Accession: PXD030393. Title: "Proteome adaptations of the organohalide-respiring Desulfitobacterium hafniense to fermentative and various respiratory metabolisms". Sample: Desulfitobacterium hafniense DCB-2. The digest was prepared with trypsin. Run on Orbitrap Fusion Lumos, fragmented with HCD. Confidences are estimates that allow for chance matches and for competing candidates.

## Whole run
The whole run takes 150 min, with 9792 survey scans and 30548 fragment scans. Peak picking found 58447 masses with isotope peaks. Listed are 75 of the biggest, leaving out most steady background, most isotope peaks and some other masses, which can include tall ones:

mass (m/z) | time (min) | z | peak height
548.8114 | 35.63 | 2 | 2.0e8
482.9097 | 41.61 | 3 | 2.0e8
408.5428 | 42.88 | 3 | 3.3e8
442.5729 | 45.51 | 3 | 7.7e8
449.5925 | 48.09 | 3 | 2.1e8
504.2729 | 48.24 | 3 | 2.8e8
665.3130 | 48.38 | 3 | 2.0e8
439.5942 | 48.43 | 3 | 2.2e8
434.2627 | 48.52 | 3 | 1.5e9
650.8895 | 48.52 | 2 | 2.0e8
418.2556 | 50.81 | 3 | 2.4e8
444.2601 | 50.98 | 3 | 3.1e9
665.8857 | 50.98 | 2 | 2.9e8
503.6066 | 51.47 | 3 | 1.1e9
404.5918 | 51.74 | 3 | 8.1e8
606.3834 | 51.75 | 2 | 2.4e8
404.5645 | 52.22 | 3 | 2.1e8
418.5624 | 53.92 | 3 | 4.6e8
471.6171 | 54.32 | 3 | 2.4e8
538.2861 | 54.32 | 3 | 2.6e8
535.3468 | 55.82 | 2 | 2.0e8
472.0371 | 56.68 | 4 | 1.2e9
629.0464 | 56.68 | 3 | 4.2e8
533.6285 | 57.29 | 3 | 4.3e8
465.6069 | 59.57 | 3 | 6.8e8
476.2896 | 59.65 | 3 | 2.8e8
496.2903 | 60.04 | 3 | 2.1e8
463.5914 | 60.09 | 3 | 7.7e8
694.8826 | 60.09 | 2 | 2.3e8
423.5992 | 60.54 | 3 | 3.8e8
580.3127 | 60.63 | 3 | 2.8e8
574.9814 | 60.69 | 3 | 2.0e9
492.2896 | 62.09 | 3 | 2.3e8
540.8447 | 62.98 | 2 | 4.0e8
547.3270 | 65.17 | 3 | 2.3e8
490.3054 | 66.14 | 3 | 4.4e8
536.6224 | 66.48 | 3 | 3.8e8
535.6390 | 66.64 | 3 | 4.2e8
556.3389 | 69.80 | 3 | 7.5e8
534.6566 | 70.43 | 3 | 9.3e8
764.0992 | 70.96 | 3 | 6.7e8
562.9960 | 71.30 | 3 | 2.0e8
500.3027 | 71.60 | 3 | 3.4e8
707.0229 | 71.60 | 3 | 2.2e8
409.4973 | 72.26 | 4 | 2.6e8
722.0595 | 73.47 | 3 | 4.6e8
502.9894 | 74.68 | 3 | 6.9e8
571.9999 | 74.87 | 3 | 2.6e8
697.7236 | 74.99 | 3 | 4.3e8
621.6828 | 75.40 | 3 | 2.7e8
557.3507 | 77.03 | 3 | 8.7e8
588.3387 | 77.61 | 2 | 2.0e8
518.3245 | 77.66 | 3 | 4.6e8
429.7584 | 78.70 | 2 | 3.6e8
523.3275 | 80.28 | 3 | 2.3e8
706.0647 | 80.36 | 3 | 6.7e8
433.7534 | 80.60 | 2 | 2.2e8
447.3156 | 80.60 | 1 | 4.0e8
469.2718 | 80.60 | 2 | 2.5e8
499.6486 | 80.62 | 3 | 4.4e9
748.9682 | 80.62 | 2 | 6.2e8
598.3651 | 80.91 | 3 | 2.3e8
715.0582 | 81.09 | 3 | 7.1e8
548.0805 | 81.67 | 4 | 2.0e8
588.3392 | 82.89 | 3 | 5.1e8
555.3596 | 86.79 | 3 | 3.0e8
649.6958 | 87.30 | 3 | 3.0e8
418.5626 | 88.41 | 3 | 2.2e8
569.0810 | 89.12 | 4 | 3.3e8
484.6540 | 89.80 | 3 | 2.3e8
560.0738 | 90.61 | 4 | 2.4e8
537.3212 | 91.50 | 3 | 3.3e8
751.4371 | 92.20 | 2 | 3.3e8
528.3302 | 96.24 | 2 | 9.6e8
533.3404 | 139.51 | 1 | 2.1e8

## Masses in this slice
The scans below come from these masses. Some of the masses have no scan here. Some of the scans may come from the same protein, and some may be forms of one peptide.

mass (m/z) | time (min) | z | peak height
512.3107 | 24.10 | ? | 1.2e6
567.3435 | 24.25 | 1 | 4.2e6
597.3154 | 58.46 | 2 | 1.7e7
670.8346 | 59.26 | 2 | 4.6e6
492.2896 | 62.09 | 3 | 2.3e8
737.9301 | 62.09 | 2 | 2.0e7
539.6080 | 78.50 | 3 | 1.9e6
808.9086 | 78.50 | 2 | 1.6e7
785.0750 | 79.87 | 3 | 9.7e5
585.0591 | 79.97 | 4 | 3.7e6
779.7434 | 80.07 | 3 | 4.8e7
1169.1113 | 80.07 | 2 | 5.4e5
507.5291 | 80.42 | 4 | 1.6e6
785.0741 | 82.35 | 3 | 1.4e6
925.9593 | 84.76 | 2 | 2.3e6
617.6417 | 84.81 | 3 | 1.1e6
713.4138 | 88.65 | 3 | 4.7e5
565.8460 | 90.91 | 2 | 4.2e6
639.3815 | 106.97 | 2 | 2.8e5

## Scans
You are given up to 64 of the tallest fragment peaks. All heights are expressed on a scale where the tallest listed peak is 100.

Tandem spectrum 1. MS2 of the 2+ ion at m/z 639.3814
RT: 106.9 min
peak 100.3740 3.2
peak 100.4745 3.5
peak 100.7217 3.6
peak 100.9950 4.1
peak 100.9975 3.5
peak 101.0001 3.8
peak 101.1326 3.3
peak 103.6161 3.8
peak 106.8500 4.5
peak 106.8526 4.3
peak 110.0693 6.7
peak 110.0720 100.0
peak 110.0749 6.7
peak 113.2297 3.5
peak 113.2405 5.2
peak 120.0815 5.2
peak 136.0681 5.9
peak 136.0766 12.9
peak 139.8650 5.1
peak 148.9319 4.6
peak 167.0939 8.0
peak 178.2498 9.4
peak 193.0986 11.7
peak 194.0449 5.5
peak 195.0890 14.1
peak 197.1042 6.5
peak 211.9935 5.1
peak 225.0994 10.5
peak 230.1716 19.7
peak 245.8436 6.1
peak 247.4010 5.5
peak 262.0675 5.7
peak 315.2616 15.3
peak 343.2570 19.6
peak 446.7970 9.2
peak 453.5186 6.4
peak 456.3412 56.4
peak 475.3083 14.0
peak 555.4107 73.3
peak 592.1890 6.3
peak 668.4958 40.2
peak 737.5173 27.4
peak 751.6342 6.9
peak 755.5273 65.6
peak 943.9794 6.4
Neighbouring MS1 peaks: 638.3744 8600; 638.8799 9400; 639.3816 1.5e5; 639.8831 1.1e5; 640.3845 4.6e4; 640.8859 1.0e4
Proposed peptide: (tmt)-ILVISHGYF
Conf.: very high
Alternative assignments: none
Protein: Alanine--glyoxylate transaminase (Dhaf_4850, B8G0A9)
Fragment assignments:
343.2570: b1 +(tmt)-I
456.3412: b2 +L
555.4107: b3 +V
668.4958: b4 +I
755.5273: b5 +S
446.7970: b6(2+) +H
475.3083: b7(2+) +G
737.5173: b5-H2O
315.2616: a1
167.0939: internal HG-CO
195.0890: internal HG
197.1042: internal SH-CO
225.0994: internal SH
110.0720: immonium H
120.0815: immonium F
136.0766: immonium Y
230.1716: cleaved tag

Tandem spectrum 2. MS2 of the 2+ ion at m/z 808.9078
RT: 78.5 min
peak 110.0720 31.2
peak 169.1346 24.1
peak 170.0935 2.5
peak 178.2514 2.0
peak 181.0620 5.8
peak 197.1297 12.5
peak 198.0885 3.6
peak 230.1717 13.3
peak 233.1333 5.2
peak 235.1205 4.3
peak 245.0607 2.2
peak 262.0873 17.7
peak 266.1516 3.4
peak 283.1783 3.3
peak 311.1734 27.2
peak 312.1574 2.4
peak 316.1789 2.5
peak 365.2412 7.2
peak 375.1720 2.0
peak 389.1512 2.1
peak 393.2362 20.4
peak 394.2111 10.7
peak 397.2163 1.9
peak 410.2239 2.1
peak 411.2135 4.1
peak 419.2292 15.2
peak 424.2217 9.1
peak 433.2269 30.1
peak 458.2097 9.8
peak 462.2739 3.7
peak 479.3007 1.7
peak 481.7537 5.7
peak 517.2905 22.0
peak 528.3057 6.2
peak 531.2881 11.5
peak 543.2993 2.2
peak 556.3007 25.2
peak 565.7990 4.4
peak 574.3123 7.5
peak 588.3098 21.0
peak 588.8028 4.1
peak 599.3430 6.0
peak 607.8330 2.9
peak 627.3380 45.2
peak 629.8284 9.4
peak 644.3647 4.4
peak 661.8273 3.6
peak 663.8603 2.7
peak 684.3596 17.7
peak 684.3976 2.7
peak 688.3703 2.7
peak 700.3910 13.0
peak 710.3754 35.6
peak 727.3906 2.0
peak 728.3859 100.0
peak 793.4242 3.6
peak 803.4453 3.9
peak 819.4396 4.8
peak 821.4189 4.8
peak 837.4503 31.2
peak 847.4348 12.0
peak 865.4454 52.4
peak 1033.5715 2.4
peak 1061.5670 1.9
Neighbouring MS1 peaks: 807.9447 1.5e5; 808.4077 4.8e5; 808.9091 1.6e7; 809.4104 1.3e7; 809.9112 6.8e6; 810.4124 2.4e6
Proposed peptide: (tmt)-YYATHPVNM(ox)IY
Conf.: very high
Alternative assignments: none
Protein: Alanine--glyoxylate transaminase (Dhaf_4850, B8G0A9)
Fragment assignments:
393.2362: b1 +(tmt)-Y
556.3007: b2 +Y
627.3380: b3 +A
728.3859: b4 +T
865.4454: b5 +H
433.2269: b5(2+)
481.7537: b6(2+) +P
1061.5670: b7 +V
531.2881: b7(2+)
588.3098: b8(2+) +N
661.8273: b9(2+) +M(ox)
688.3703: y6-CH4SO
710.3754: b4-H2O
847.4348: b5-H2O
424.2217: b5-H2O(2+)
365.2412: a1
528.3057: a2
599.3430: a3
700.3910: a4
837.4503: a5
1033.5715: a7
169.1346: internal PV-CO
197.1297: internal PV
235.1205: internal HP
262.0873: internal NM(ox)
311.1734: internal PVN
375.1720: internal NM(ox)I
458.2097: internal PVNM(ox)
110.0720: immonium H
230.1717: cleaved tag

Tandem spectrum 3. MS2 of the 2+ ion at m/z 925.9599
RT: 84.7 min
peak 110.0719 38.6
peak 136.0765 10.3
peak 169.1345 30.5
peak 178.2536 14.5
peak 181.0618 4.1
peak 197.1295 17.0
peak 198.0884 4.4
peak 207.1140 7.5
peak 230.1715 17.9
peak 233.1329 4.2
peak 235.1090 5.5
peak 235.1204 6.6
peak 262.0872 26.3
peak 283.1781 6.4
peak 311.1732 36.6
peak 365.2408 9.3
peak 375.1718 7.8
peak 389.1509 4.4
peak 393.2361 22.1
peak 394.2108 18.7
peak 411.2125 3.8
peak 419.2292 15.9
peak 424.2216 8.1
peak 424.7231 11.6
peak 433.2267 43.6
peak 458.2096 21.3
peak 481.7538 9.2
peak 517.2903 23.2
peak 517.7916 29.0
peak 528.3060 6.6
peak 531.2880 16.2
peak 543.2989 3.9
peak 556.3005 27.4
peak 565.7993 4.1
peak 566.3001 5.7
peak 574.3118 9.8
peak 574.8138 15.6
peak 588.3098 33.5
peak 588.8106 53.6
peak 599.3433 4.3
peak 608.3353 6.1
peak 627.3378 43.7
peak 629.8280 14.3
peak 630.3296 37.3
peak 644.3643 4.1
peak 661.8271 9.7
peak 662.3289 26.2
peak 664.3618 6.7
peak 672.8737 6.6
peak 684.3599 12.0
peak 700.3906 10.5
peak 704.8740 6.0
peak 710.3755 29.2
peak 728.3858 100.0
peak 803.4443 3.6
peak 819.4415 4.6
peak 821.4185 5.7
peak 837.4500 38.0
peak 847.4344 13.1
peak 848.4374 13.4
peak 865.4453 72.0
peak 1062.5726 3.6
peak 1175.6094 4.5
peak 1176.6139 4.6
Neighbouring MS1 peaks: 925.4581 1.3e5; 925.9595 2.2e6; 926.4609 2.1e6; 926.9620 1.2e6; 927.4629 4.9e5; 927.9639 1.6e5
Compared with scan 2, the neutral mass is about 234.10 Da heavier. The peaks in common include that scan's b2, b3, b4, b5, b6(2+), b7(2+), b8(2+) and b9(2+).
Proposed peptide: (tmt)-YYATHPVNM(ox)IYAY
Conf.: very high
Alternative assignments: none
Protein: Alanine--glyoxylate transaminase (Dhaf_4850, B8G0A9)
Fragment assignments:
393.2361: b1 +(tmt)-Y
556.3005: b2 +Y
627.3378: b3 +A
728.3858: b4 +T
865.4453: b5 +H
481.7538: b6(2+) +P
531.2880: b7(2+) +V
1175.6094: b8 +N
588.3098: b8(2+)
661.8271: b9(2+) +M(ox)
235.1090: y2-H2O
710.3755: b4-H2O
847.4344: b5-H2O
365.2408: a1
528.3060: a2
599.3433: a3
700.3906: a4
837.4500: a5
169.1345: internal PV-CO
197.1295: internal PV
235.1204: internal HP
262.0872: internal NM(ox)
311.1732: internal PVN
375.1718: internal NM(ox)I
458.2096: internal PVNM(ox)
110.0719: immonium H
136.0765: immonium Y
230.1715: cleaved tag
848.4374: b5-H2O M+1
1176.6139: b8 M+1

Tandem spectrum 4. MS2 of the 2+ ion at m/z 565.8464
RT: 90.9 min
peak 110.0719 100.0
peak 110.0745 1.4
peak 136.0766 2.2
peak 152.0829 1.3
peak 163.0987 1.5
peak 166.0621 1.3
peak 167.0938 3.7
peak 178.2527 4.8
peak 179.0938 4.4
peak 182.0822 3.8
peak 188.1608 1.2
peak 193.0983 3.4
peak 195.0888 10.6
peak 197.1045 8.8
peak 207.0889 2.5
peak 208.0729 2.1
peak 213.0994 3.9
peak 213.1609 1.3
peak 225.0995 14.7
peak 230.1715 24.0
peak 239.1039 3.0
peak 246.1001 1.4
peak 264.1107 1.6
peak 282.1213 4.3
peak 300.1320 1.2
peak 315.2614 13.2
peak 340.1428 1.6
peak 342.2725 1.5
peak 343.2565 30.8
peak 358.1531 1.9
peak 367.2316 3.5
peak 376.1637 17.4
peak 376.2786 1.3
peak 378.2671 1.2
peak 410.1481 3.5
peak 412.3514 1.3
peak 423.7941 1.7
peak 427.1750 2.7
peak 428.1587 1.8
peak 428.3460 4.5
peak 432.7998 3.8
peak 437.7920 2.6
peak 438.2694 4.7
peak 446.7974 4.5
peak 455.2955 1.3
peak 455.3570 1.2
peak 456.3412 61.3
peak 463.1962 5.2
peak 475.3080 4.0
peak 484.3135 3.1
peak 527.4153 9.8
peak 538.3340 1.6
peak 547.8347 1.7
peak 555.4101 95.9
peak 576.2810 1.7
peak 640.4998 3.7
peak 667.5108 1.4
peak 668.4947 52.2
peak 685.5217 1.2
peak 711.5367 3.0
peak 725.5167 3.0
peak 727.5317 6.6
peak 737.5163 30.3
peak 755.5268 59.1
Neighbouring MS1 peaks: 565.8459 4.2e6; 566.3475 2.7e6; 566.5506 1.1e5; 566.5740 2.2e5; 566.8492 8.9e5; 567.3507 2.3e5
Against scan 1, the neutral mass is about 147.07 Da lighter. Recurring here: that scan's b1, b2, b3, b4, b5, b6(2+) and b7(2+).
Proposed peptide: (tmt)-ILVISHGY
Conf.: very high
Alternative assignments: none
Protein: Alanine--glyoxylate transaminase (Dhaf_4850, B8G0A9)
Fragment assignments:
182.0822: y1 +Y
239.1039: y2 +G
376.1637: y3 +H
463.1962: y4 +S
576.2810: y5 +I
343.2565: b1 +(tmt)-I
456.3412: b2 +L
555.4101: b3 +V
668.4947: b4 +I
755.5268: b5 +S
446.7974: b6(2+) +H
475.3080: b7(2+) +G
358.1531: y3-H2O
737.5163: b5-H2O
437.7920: b6-H2O(2+)
315.2614: a1
428.3460: a2
527.4153: a3
640.4998: a4
727.5317: a5
167.0938: internal HG-CO
195.0888: internal HG
197.1045: internal SH-CO
207.0889: internal SH-H2O
213.1609: internal LV
225.0995: internal SH
264.1107: internal SHG-H2O
282.1213: internal SHG
110.0719: immonium H
136.0766: immonium Y
230.1715: cleaved tag

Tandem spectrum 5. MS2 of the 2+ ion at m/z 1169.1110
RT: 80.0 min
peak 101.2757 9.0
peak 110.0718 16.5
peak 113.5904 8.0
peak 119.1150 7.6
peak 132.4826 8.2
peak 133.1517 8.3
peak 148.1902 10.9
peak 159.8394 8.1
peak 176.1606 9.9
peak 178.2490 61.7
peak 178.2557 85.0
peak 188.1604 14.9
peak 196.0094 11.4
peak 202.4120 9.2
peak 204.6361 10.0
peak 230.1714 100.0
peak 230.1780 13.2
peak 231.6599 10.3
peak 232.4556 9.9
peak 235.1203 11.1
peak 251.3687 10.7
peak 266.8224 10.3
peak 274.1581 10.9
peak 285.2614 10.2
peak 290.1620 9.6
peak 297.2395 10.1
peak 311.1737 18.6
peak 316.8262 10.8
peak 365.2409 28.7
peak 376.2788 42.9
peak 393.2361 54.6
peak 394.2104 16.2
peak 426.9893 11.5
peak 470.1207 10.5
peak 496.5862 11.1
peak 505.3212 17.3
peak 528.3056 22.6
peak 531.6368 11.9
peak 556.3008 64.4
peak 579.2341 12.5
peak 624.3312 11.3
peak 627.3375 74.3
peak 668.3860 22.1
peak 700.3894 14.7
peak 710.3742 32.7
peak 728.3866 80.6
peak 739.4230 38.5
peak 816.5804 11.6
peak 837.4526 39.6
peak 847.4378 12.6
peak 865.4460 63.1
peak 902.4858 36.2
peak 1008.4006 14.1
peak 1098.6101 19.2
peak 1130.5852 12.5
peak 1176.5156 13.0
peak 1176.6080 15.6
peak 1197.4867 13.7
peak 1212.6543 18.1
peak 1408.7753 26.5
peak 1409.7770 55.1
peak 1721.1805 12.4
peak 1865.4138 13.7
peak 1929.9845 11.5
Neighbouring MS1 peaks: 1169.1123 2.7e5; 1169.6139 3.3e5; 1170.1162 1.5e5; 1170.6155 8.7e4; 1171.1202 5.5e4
Against scan 3, this peptide measures about 486.30 Da heavier. Shared peaks include scan 3's b1, b2, b3, b4 and b5.
Proposed peptide: (tmt)-YYATHPVNM(ox)IYAYEK(tmt)
Conf.: very high
Alternative assignments: none
Protein: Alanine--glyoxylate transaminase (Dhaf_4850, B8G0A9)
Fragment assignments:
376.2788: y1 +K(tmt)
505.3212: y2 +E
668.3860: y3 +Y
739.4230: y4 +A
902.4858: y5 +Y
393.2361: b1 +(tmt)-Y
556.3008: b2 +Y
627.3375: b3 +A
728.3866: b4 +T
865.4460: b5 +H
1098.6101: y7-CH4SO
1212.6543: y8-CH4SO
1408.7753: y10-CH4SO
710.3742: b4-H2O
847.4378: b5-H2O
365.2409: a1
528.3056: a2
700.3894: a4
837.4526: a5
235.1203: internal HP
311.1737: internal PVN
110.0718: immonium H
230.1714: cleaved tag

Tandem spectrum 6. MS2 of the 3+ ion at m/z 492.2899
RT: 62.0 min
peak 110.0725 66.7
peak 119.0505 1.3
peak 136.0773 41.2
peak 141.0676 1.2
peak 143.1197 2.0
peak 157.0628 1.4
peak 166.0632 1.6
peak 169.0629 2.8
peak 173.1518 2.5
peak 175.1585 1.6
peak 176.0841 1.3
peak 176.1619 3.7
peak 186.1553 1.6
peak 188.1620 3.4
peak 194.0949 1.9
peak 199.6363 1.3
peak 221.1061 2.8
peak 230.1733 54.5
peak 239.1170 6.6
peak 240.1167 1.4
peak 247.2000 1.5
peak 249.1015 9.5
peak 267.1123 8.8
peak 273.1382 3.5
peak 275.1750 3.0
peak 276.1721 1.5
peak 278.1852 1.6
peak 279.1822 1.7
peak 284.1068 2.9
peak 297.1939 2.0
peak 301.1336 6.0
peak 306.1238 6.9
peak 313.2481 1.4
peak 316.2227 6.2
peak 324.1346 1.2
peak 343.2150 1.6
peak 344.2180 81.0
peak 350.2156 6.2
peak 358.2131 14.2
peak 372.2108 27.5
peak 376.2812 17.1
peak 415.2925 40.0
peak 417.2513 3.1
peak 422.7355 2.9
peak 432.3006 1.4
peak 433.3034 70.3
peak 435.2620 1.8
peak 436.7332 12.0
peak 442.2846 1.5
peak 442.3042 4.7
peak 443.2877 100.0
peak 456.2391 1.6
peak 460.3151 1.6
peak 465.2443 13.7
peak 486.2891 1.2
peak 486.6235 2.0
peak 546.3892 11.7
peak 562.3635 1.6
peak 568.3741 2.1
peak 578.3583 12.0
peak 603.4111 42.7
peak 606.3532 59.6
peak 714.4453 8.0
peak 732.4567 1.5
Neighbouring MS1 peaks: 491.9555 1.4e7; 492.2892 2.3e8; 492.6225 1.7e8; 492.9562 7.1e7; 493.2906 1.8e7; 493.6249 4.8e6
Proposed peptide: (tmt)-NVYHEGLGK(tmt)
Conf.: very high
Alternative assignments: none
Protein: Alanine--glyoxylate transaminase (Dhaf_4850, B8G0A9)
Fragment assignments:
376.2812: y1 +K(tmt)
433.3034: y2 +G
546.3892: y3 +L
603.4111: y4 +G
732.4567: y5 +E
435.2620: y6(2+) +H
344.2180: b1 +(tmt)-N
443.2877: b2 +V
606.3532: b3 +Y
372.2108: b4(2+) +H
436.7332: b5(2+) +E
465.2443: b6(2+) +G
714.4453: y5-H2O
456.2391: b6-H2O(2+)
316.2227: a1
415.2925: a2
578.3583: a3
486.2891: p-H2O(3+)
239.1170: internal HE-CO
249.1015: internal HE-H2O
267.1123: internal HE
273.1382: internal YH-CO
301.1336: internal YH
306.1238: internal HEG-H2O
324.1346: internal HEG
110.0725: immonium H
136.0773: immonium Y
230.1733: cleaved tag
486.6235: p-H2O(3+) M+1

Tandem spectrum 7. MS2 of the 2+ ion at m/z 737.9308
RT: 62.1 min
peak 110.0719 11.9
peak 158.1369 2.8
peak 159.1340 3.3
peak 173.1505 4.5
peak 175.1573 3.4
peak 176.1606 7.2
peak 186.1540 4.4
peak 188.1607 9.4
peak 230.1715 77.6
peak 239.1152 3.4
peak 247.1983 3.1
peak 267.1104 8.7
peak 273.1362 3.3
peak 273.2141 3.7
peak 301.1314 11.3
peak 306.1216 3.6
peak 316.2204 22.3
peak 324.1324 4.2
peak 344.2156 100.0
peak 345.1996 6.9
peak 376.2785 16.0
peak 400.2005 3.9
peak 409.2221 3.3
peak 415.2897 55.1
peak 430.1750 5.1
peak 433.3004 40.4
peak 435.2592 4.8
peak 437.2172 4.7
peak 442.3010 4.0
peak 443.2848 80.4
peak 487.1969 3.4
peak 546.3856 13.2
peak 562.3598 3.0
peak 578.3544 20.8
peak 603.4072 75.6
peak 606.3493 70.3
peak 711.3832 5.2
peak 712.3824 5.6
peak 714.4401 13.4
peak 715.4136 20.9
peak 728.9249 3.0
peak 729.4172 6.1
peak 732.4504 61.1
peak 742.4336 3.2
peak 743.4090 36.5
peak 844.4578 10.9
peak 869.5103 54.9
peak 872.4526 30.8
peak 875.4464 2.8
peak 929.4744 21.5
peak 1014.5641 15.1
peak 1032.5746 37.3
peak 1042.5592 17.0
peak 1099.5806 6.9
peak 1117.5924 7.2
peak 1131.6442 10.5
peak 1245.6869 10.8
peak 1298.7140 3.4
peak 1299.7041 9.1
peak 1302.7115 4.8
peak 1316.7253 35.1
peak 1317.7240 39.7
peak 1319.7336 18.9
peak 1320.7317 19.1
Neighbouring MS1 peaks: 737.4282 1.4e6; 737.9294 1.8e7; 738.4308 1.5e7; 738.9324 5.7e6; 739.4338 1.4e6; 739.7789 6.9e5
The same neutral mass as scan 6, in a different charge state and at about the same time. Shared peaks include scan 6's b2, b3, y1, y2, y3, y4, y5 and y6(2+).
Proposed peptide: (tmt)-NVYHEGLGK(tmt)
Conf.: very high
Alternative assignments: none
Protein: Alanine--glyoxylate transaminase (Dhaf_4850, B8G0A9)
Fragment assignments:
376.2785: y1 +K(tmt)
433.3004: y2 +G
546.3856: y3 +L
603.4072: y4 +G
732.4504: y5 +E
869.5103: y6 +H
435.2592: y6(2+)
1032.5746: y7 +Y
1131.6442: y8 +V
344.2156: b1 +(tmt)-N
443.2848: b2 +V
606.3493: b3 +Y
743.4090: b4 +H
872.4526: b5 +E
929.4744: b6 +G
1042.5592: b7 +L
1099.5806: b8 +G
714.4401: y5-H2O
1014.5641: y7-H2O
316.2204: a1
415.2897: a2
578.3544: a3
715.4136: a4
844.4578: a5
728.9249: p-H2O(2+)
729.4172: p-NH3(2+)
239.1152: internal HE-CO
267.1104: internal HE
273.1362: internal YH-CO
301.1314: internal YH
306.1216: internal HEG-H2O
324.1324: internal HEG
400.2005: internal VYH
430.1750: internal YHE
437.2172: internal HEGL
487.1969: internal YHEG
110.0719: immonium H
230.1715: cleaved tag

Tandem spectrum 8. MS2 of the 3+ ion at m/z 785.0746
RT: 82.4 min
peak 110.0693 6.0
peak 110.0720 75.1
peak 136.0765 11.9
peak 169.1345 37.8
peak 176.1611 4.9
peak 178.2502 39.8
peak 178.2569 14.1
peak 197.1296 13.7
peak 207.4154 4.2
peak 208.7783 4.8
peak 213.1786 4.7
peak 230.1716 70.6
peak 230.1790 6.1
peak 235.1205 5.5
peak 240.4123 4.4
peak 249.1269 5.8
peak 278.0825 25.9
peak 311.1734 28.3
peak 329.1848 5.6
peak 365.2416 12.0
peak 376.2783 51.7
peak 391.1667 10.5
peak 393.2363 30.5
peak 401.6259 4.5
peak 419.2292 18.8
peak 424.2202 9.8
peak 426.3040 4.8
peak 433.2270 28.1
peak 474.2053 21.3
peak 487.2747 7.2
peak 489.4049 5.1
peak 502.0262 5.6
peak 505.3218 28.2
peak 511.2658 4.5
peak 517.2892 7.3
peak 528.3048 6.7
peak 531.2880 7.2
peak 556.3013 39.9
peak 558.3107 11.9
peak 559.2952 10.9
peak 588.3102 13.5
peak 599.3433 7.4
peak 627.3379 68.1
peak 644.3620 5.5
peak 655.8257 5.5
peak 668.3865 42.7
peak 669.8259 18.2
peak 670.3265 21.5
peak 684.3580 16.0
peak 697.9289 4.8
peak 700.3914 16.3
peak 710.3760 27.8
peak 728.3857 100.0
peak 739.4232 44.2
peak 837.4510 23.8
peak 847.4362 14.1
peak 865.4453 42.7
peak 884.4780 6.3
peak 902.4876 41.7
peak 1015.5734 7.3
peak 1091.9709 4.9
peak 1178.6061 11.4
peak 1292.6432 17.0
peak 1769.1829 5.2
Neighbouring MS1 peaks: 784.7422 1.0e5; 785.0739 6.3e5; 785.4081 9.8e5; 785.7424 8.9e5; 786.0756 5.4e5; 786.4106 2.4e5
Compared with scan 5, this peptide measures about 15.99 Da heavier. The peaks in common include scan 5's b3, b4, b5, y1, y2, y3, y4 and y5.
Proposed peptide: (tmt)-YYATHPVNM(diox)IYAYEK(tmt)
Conf.: high
Alternative assignments: none
Protein: Alanine--glyoxylate transaminase (Dhaf_4850, B8G0A9)
Fragment assignments:
376.2783: y1 +K(tmt)
505.3218: y2 +E
668.3865: y3 +Y
739.4232: y4 +A
902.4876: y5 +Y
1015.5734: y6 +I
1178.6061: y7 +M(diox)
1292.6432: y8 +N
393.2363: b1 +(tmt)-Y
556.3013: b2 +Y
627.3379: b3 +A
728.3857: b4 +T
865.4453: b5 +H
433.2270: b5(2+)
531.2880: b7(2+) +PV
588.3102: b8(2+) +N
669.8259: b9(2+) +M(diox)
884.4780: y5-H2O
710.3760: b4-H2O
847.4362: b5-H2O
424.2202: b5-H2O(2+)
365.2416: a1
528.3048: a2
599.3433: a3
700.3914: a4
837.4510: a5
169.1345: internal PV-CO
197.1296: internal PV
235.1205: internal HP
278.0825: internal NM(diox)
311.1734: internal PVN
391.1667: internal NM(diox)I
474.2053: internal PVNM(diox)
110.0720: immonium H
136.0765: immonium Y
230.1716: cleaved tag
670.3265: b9(2+) M+1

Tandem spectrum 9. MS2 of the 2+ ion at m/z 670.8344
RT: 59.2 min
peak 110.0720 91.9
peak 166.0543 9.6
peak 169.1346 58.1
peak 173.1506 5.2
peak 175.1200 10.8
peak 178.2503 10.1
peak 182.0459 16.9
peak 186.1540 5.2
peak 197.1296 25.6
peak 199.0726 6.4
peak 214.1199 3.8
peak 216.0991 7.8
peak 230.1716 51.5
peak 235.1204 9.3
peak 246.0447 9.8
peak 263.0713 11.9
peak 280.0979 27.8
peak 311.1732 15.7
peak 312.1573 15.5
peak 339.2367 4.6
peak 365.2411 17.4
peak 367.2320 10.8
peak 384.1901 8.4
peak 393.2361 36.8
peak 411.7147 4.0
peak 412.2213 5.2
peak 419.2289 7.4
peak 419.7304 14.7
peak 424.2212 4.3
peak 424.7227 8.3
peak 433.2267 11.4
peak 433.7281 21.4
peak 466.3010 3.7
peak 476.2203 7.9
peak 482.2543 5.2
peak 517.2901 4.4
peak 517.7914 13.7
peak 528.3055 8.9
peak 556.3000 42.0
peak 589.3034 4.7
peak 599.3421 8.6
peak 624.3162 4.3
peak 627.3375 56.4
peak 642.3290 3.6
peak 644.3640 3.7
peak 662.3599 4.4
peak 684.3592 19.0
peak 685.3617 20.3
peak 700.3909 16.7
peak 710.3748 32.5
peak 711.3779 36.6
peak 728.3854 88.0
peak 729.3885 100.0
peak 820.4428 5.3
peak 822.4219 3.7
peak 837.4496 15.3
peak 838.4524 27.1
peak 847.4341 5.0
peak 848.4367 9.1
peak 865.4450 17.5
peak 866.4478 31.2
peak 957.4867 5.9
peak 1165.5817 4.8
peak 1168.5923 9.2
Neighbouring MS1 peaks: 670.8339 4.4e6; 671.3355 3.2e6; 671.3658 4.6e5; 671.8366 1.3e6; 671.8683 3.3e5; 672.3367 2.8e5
Compared with scan 2, this peptide measures about 276.15 Da lighter. Recurring here: that scan's b1, b2, b3, b4, b5 and b5(2+).
Proposed peptide: (tmt)-YYATHPVNM(ox)
Conf.: very high
Alternative assignments: none
Protein: Alanine--glyoxylate transaminase (Dhaf_4850, B8G0A9)
Fragment assignments:
166.0543: y1 +M(ox)
280.0979: y2 +N
476.2203: y4 +PV
393.2361: b1 +(tmt)-Y
556.3000: b2 +Y
627.3375: b3 +A
728.3854: b4 +T
865.4450: b5 +H
433.2267: b5(2+)
216.0991: y2-CH4SO
263.0713: y2-NH3
412.2213: y4-CH4SO
710.3748: b4-H2O
847.4341: b5-H2O
424.2212: b5-H2O(2+)
365.2411: a1
528.3055: a2
599.3421: a3
700.3909: a4
837.4496: a5
169.1346: internal PV-CO
197.1296: internal PV
214.1199: internal VN
235.1204: internal HP
311.1732: internal PVN
110.0720: immonium H
230.1716: cleaved tag

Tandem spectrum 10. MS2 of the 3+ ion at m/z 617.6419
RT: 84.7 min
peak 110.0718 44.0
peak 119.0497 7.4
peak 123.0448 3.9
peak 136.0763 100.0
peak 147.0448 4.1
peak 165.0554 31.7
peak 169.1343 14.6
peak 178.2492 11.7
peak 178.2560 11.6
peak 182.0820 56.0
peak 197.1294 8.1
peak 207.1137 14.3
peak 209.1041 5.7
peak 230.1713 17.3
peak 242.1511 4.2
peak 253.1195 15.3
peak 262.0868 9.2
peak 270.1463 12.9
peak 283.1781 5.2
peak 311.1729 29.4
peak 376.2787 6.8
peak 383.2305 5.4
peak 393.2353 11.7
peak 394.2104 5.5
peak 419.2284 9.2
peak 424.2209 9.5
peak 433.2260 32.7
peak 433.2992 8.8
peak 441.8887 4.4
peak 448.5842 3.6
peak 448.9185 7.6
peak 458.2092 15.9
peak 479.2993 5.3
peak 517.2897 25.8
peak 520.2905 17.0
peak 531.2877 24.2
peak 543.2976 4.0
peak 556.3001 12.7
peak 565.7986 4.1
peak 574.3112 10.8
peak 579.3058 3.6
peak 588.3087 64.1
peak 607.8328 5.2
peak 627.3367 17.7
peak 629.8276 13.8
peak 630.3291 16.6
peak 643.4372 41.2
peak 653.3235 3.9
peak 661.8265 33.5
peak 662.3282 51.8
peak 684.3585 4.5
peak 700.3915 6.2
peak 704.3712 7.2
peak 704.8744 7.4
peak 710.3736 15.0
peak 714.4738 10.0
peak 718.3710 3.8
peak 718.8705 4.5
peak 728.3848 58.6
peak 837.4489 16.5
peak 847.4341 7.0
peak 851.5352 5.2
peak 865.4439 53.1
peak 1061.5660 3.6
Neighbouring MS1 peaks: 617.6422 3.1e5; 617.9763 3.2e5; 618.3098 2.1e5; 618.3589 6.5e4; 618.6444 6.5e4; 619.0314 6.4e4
Same neutral mass as scan 3, at another charge and at about the same time. Recurring here: scan 3's b1, b2, b3, b4, b5, b7(2+), b8(2+) and b9(2+).
Proposed peptide: (tmt)-YYATHPVNM(ox)IYAY
Conf.: very high
Alternative assignments: none
Protein: Alanine--glyoxylate transaminase (Dhaf_4850, B8G0A9)
Fragment assignments:
182.0820: y1 +Y
253.1195: y2 +A
393.2353: b1 +(tmt)-Y
556.3001: b2 +Y
627.3367: b3 +A
728.3848: b4 +T
865.4439: b5 +H
433.2260: b5(2+)
1061.5660: b7 +PV
531.2877: b7(2+)
588.3087: b8(2+) +N
661.8265: b9(2+) +M(ox)
718.3710: b10(2+) +I
710.3736: b4-H2O
847.4341: b5-H2O
424.2209: b5-H2O(2+)
579.3058: b8-H2O(2+)
700.3915: a4
837.4489: a5
169.1343: internal PV-CO
197.1294: internal PV
262.0868: internal NM(ox)
311.1729: internal PVN
458.2092: internal PVNM(ox)
110.0718: immonium H
136.0763: immonium Y
230.1713: cleaved tag
662.3282: b9(2+) M+1
718.8705: b10(2+) M+1

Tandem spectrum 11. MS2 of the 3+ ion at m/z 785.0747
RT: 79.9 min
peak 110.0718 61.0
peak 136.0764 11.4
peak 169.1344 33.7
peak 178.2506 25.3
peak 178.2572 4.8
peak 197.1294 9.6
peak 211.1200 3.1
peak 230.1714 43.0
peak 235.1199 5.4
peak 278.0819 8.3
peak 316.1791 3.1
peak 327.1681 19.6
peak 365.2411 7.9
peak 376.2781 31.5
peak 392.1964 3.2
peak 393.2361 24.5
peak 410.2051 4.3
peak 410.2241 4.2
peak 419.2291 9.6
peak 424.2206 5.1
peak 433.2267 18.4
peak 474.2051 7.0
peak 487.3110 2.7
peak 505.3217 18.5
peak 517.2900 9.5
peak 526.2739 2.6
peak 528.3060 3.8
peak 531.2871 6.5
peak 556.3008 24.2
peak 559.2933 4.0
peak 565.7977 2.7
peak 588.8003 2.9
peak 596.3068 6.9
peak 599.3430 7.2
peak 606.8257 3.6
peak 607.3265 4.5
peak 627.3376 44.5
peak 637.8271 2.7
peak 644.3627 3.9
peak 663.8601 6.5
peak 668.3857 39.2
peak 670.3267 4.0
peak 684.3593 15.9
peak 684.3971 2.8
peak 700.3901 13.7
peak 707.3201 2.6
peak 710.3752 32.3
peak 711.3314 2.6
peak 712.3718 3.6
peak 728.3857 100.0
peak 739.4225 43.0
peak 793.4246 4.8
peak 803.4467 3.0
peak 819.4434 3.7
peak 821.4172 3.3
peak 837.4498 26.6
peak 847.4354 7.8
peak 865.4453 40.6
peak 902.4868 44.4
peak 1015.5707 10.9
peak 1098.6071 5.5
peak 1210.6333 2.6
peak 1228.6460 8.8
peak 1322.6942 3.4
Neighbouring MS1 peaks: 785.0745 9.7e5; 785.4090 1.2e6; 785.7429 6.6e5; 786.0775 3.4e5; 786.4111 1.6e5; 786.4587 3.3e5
Relative to scan 5, this peptide measures about 15.99 Da heavier. Recurring here: that scan's b3, b4, b5, y1, y2, y3, y4 and y5.
Proposed peptide: (tmt)-YYATHP(ox)VNM(ox)IYAYEK(tmt)
Conf.: low
Alternative assignments: none
Protein: Alanine--glyoxylate transaminase (Dhaf_4850, B8G0A9), if the peptide is right
Fragment assignments:
376.2781: y1 +K(tmt)
505.3217: y2 +E
668.3857: y3 +Y
739.4225: y4 +A
902.4868: y5 +Y
1015.5707: y6 +I
393.2361: b1 +(tmt)-Y
556.3008: b2 +Y
627.3376: b3 +A
728.3857: b4 +T
865.4453: b5 +H
433.2267: b5(2+)
596.3068: b8(2+) +P(ox)VN
487.3110: y2-H2O
1098.6071: y7-CH4SO
710.3752: b4-H2O
847.4354: b5-H2O
424.2206: b5-H2O(2+)
365.2411: a1
528.3060: a2
599.3430: a3
700.3901: a4
837.4498: a5
327.1681: internal P(ox)VN
474.2051: internal P(ox)VNM(ox)
110.0718: immonium H
136.0764: immonium Y
230.1714: cleaved tag

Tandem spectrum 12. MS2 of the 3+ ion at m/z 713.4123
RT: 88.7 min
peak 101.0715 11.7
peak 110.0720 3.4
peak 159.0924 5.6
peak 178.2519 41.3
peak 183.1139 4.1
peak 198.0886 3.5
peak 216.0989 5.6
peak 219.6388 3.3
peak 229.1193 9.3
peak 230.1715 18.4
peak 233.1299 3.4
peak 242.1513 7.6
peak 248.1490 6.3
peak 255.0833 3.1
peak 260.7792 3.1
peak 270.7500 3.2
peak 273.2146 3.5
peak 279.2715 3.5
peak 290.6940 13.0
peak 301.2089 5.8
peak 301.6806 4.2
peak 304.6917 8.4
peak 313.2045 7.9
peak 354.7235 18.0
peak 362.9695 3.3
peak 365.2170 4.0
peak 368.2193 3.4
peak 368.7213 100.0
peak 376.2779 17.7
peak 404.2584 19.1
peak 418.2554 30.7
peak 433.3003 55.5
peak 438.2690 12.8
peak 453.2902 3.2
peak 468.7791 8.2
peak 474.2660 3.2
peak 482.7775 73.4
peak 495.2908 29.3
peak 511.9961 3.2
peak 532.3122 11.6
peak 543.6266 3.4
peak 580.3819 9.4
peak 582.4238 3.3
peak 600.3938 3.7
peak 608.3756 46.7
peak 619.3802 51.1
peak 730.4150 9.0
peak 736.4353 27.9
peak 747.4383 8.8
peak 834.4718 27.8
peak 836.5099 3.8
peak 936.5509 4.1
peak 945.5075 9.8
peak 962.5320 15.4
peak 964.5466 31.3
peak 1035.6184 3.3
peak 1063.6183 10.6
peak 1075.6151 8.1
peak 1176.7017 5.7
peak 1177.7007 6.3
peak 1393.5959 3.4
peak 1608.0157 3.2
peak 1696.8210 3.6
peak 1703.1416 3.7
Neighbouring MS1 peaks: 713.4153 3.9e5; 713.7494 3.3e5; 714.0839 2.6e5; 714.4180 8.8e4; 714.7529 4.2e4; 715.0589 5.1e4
Proposed peptide: (tmt)-AHGIQVEVLQSQWGK(tmt)
Conf.: very high
Alternative assignments: none
Protein: Alanine--glyoxylate transaminase (Dhaf_4850, B8G0A9)
Fragment assignments:
376.2779: y1 +K(tmt)
433.3003: y2 +G
619.3802: y3 +W
747.4383: y4 +Q
834.4718: y5 +S
962.5320: y6 +Q
1075.6151: y7 +L
301.2089: b1 +(tmt)-A
438.2690: b2 +H
219.6388: b2(2+)
495.2908: b3 +G
248.1490: b3(2+)
608.3756: b4 +I
304.6917: b4(2+)
736.4353: b5 +Q
368.7213: b5(2+)
418.2554: b6(2+) +V
964.5466: b7 +E
482.7775: b7(2+)
1063.6183: b8 +V
532.3122: b8(2+)
1176.7017: b9 +L
301.6806: y3-NH3(2+)
730.4150: y4-NH3
945.5075: y6-NH3
474.2660: b7-NH3(2+)
273.2146: a1
580.3819: a4
936.5509: a7
1035.6184: a8
198.0886: internal QS-H2O
216.0989: internal QS
229.1193: internal VE
242.1513: internal IQ
101.0715: immonium Q
110.0720: immonium H
159.0924: immonium W
230.1715: cleaved tag
1177.7007: b9 M+1

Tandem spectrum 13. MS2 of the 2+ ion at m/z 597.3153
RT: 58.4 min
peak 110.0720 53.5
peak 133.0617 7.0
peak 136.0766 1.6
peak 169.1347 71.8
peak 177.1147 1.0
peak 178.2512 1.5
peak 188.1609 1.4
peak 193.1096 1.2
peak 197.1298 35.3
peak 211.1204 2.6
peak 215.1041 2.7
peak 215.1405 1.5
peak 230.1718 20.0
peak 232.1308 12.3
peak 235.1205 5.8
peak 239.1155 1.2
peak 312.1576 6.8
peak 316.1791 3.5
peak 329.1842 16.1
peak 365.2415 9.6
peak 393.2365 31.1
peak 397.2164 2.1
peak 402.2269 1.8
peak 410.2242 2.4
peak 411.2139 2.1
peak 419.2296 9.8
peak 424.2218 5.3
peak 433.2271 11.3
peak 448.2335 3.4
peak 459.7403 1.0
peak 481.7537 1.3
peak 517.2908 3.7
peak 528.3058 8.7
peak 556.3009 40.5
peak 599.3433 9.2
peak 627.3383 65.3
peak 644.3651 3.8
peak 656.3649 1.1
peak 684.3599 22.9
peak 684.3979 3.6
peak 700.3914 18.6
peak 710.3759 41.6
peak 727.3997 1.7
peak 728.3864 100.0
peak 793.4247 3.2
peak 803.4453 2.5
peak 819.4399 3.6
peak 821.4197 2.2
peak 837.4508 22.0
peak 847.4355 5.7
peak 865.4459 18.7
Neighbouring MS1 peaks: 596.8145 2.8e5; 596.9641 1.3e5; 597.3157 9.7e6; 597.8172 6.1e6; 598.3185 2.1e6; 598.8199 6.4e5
Compared with scan 9, this peptide measures about 147.04 Da lighter. The peaks in common include that scan's b1, b2, b3, b4, b5 and b5(2+). Moved by the same mass: scan 9's y2 to 133.0617 (y1 here), y4 to 329.1842 (y3 here).
Proposed peptide: (tmt)-YYATHPVN
Conf.: very high
Alternative assignments: none
Protein: Alanine--glyoxylate transaminase (Dhaf_4850, B8G0A9)
Fragment assignments:
133.0617: y1 +N
232.1308: y2 +V
329.1842: y3 +P
393.2365: b1 +(tmt)-Y
556.3009: b2 +Y
627.3383: b3 +A
728.3864: b4 +T
865.4459: b5 +H
433.2271: b5(2+)
481.7537: b6(2+) +P
215.1041: y2-NH3
312.1576: y3-NH3
448.2335: y4-H2O
710.3759: b4-H2O
847.4355: b5-H2O
424.2218: b5-H2O(2+)
365.2415: a1
528.3058: a2
599.3433: a3
700.3914: a4
837.4508: a5
169.1347: internal PV-CO
197.1298: internal PV
211.1204: internal TH-CO
235.1205: internal HP
239.1155: internal TH
110.0720: immonium H
136.0766: immonium Y
230.1718: cleaved tag

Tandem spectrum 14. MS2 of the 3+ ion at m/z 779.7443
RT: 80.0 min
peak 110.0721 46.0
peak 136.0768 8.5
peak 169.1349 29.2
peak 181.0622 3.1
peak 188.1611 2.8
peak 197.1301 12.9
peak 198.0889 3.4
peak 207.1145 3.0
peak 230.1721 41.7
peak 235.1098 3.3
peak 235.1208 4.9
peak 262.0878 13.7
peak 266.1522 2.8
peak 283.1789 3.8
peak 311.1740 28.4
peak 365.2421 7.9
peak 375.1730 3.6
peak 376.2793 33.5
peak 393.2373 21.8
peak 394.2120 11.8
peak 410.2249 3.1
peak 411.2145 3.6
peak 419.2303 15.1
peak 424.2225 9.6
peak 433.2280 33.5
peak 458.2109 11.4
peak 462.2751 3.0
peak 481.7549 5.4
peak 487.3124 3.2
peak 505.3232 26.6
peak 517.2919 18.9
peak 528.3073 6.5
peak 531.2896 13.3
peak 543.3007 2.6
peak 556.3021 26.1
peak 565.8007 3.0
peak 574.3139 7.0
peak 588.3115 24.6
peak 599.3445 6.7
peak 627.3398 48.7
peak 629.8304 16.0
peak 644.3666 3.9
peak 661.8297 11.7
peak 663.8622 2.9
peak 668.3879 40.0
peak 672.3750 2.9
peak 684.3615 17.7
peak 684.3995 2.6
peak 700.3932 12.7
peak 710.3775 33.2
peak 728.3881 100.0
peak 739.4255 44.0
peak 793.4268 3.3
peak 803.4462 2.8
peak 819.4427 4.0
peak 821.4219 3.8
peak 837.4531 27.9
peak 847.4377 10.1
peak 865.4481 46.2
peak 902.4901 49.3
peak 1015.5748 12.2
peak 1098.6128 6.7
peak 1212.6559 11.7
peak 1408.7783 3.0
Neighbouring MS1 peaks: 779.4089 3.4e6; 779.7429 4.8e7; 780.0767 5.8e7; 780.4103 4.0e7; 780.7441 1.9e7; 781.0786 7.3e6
The same neutral mass as scan 5, at another charge and at about the same time. Recurring here: scan 5's b3, b4, b5, y1, y2, y3, y4 and y5.
Proposed peptide: (tmt)-YYATHPVNM(ox)IYAYEK(tmt)
Conf.: very high
Alternative assignments: none
Protein: Alanine--glyoxylate transaminase (Dhaf_4850, B8G0A9)
Fragment assignments:
376.2793: y1 +K(tmt)
505.3232: y2 +E
668.3879: y3 +Y
739.4255: y4 +A
902.4901: y5 +Y
1015.5748: y6 +I
393.2373: b1 +(tmt)-Y
556.3021: b2 +Y
627.3398: b3 +A
728.3881: b4 +T
865.4481: b5 +H
433.2280: b5(2+)
481.7549: b6(2+) +P
531.2896: b7(2+) +V
588.3115: b8(2+) +N
661.8297: b9(2+) +M(ox)
487.3124: y2-H2O
1098.6128: y7-CH4SO
1212.6559: y8-CH4SO
629.8304: y8-H2O(2+)
1408.7783: y10-CH4SO
710.3775: b4-H2O
847.4377: b5-H2O
424.2225: b5-H2O(2+)
365.2421: a1
528.3073: a2
599.3445: a3
700.3932: a4
837.4531: a5
169.1349: internal PV-CO
197.1301: internal PV
207.1145: internal YA-CO
235.1098: internal YA
235.1208: internal HP
262.0878: internal NM(ox)
311.1740: internal PVN
375.1730: internal NM(ox)I
458.2109: internal PVNM(ox)
110.0721: immonium H
136.0768: immonium Y
230.1721: cleaved tag

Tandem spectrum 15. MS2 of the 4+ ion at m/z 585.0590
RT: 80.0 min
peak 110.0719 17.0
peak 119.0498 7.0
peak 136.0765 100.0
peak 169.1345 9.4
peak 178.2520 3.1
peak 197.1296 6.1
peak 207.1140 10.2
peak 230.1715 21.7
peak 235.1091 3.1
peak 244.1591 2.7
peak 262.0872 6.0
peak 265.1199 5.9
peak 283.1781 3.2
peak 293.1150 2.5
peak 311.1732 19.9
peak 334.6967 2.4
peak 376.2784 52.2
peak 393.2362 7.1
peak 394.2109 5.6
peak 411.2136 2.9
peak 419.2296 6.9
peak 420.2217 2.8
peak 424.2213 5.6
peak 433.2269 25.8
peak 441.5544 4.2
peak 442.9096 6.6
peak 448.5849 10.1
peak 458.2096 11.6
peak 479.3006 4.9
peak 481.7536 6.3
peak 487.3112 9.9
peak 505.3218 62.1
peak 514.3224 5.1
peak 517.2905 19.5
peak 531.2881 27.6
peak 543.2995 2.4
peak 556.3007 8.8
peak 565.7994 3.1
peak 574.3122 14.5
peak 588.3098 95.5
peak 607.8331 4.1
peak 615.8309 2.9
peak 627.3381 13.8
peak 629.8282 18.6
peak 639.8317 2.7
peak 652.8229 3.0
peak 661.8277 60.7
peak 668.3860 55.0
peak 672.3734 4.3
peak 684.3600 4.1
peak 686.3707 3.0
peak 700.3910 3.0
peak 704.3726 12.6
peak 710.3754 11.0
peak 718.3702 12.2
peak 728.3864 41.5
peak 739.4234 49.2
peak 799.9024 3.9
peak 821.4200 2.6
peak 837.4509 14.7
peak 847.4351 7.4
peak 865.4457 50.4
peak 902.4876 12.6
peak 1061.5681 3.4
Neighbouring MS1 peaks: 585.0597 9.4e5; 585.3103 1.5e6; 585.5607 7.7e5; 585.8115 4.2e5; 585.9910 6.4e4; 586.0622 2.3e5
Same neutral mass as scan 5, in a different charge state and at about the same time. Shared peaks include that scan's b3, b4, b5, y1, y2, y3, y4 and y5.
Proposed peptide: (tmt)-YYATHPVNM(ox)IYAYEK(tmt)
Conf.: very high
Alternative assignments: none
Protein: Alanine--glyoxylate transaminase (Dhaf_4850, B8G0A9)
Fragment assignments:
376.2784: y1 +K(tmt)
505.3218: y2 +E
668.3860: y3 +Y
334.6967: y3(2+)
739.4234: y4 +A
902.4876: y5 +Y
393.2362: b1 +(tmt)-Y
556.3007: b2 +Y
627.3381: b3 +A
728.3864: b4 +T
865.4457: b5 +H
433.2269: b5(2+)
481.7536: b6(2+) +P
1061.5681: b7 +V
531.2881: b7(2+)
588.3098: b8(2+) +N
661.8277: b9(2+) +M(ox)
718.3702: b10(2+) +I
799.9024: b11(2+) +Y
487.3112: y2-H2O
244.1591: y2-H2O(2+)
629.8282: y8-H2O(2+)
710.3754: b4-H2O
847.4351: b5-H2O
424.2213: b5-H2O(2+)
652.8229: b9-H2O(2+)
700.3910: a4
837.4509: a5
169.1345: internal PV-CO
197.1296: internal PV
207.1140: internal YA-CO
235.1091: internal YA
262.0872: internal NM(ox)
265.1199: internal YE-CO
293.1150: internal YE
311.1732: internal PVN
458.2096: internal PVNM(ox)
110.0719: immonium H
136.0765: immonium Y
230.1715: cleaved tag

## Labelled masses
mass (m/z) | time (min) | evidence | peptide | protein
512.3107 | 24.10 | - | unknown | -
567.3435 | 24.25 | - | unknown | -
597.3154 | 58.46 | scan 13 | (tmt)-YYATHPVN | Alanine--glyoxylate transaminase (B8G0A9)
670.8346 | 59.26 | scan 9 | (tmt)-YYATHPVNM(ox) | Alanine--glyoxylate transaminase (B8G0A9)
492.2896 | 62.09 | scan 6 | (tmt)-NVYHEGLGK(tmt) | Alanine--glyoxylate transaminase (B8G0A9)
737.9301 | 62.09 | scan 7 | (tmt)-NVYHEGLGK(tmt) | Alanine--glyoxylate transaminase (B8G0A9)
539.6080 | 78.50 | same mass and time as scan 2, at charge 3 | (tmt)-YYATHPVNM(ox)IY | Alanine--glyoxylate transaminase (B8G0A9)
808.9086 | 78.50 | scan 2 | (tmt)-YYATHPVNM(ox)IY | Alanine--glyoxylate transaminase (B8G0A9)
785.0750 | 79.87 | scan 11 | (tmt)-YYATHP(ox)VNM(ox)IYAYEK(tmt) (uncertain) | Alanine--glyoxylate transaminase (B8G0A9), if the peptide is right
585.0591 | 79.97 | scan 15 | (tmt)-YYATHPVNM(ox)IYAYEK(tmt) | Alanine--glyoxylate transaminase (B8G0A9)
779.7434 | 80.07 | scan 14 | (tmt)-YYATHPVNM(ox)IYAYEK(tmt) | Alanine--glyoxylate transaminase (B8G0A9)
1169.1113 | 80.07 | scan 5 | (tmt)-YYATHPVNM(ox)IYAYEK(tmt) | Alanine--glyoxylate transaminase (B8G0A9)
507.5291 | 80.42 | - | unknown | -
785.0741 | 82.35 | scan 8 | (tmt)-YYATHPVNM(diox)IYAYEK(tmt) | Alanine--glyoxylate transaminase (B8G0A9)
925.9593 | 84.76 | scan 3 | (tmt)-YYATHPVNM(ox)IYAY | Alanine--glyoxylate transaminase (B8G0A9)
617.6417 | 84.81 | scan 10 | (tmt)-YYATHPVNM(ox)IYAY | Alanine--glyoxylate transaminase (B8G0A9)
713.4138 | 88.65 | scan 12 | (tmt)-AHGIQVEVLQSQWGK(tmt) | Alanine--glyoxylate transaminase (B8G0A9)
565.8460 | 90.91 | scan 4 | (tmt)-ILVISHGY | Alanine--glyoxylate transaminase (B8G0A9)
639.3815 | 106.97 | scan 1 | (tmt)-ILVISHGYF | Alanine--glyoxylate transaminase (B8G0A9)

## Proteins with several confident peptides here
- Scans 1, 2, 3, 4, 5, 6, 7, 8, 9, 10, 12, 13, 14 and 15: 9 peptides of Alanine--glyoxylate transaminase (Dhaf_4850, B8G0A9). These scans cover residues 81-89, 99-113, 243-257 and 382-390 of its 390 residues. Scan 11 may belong here too.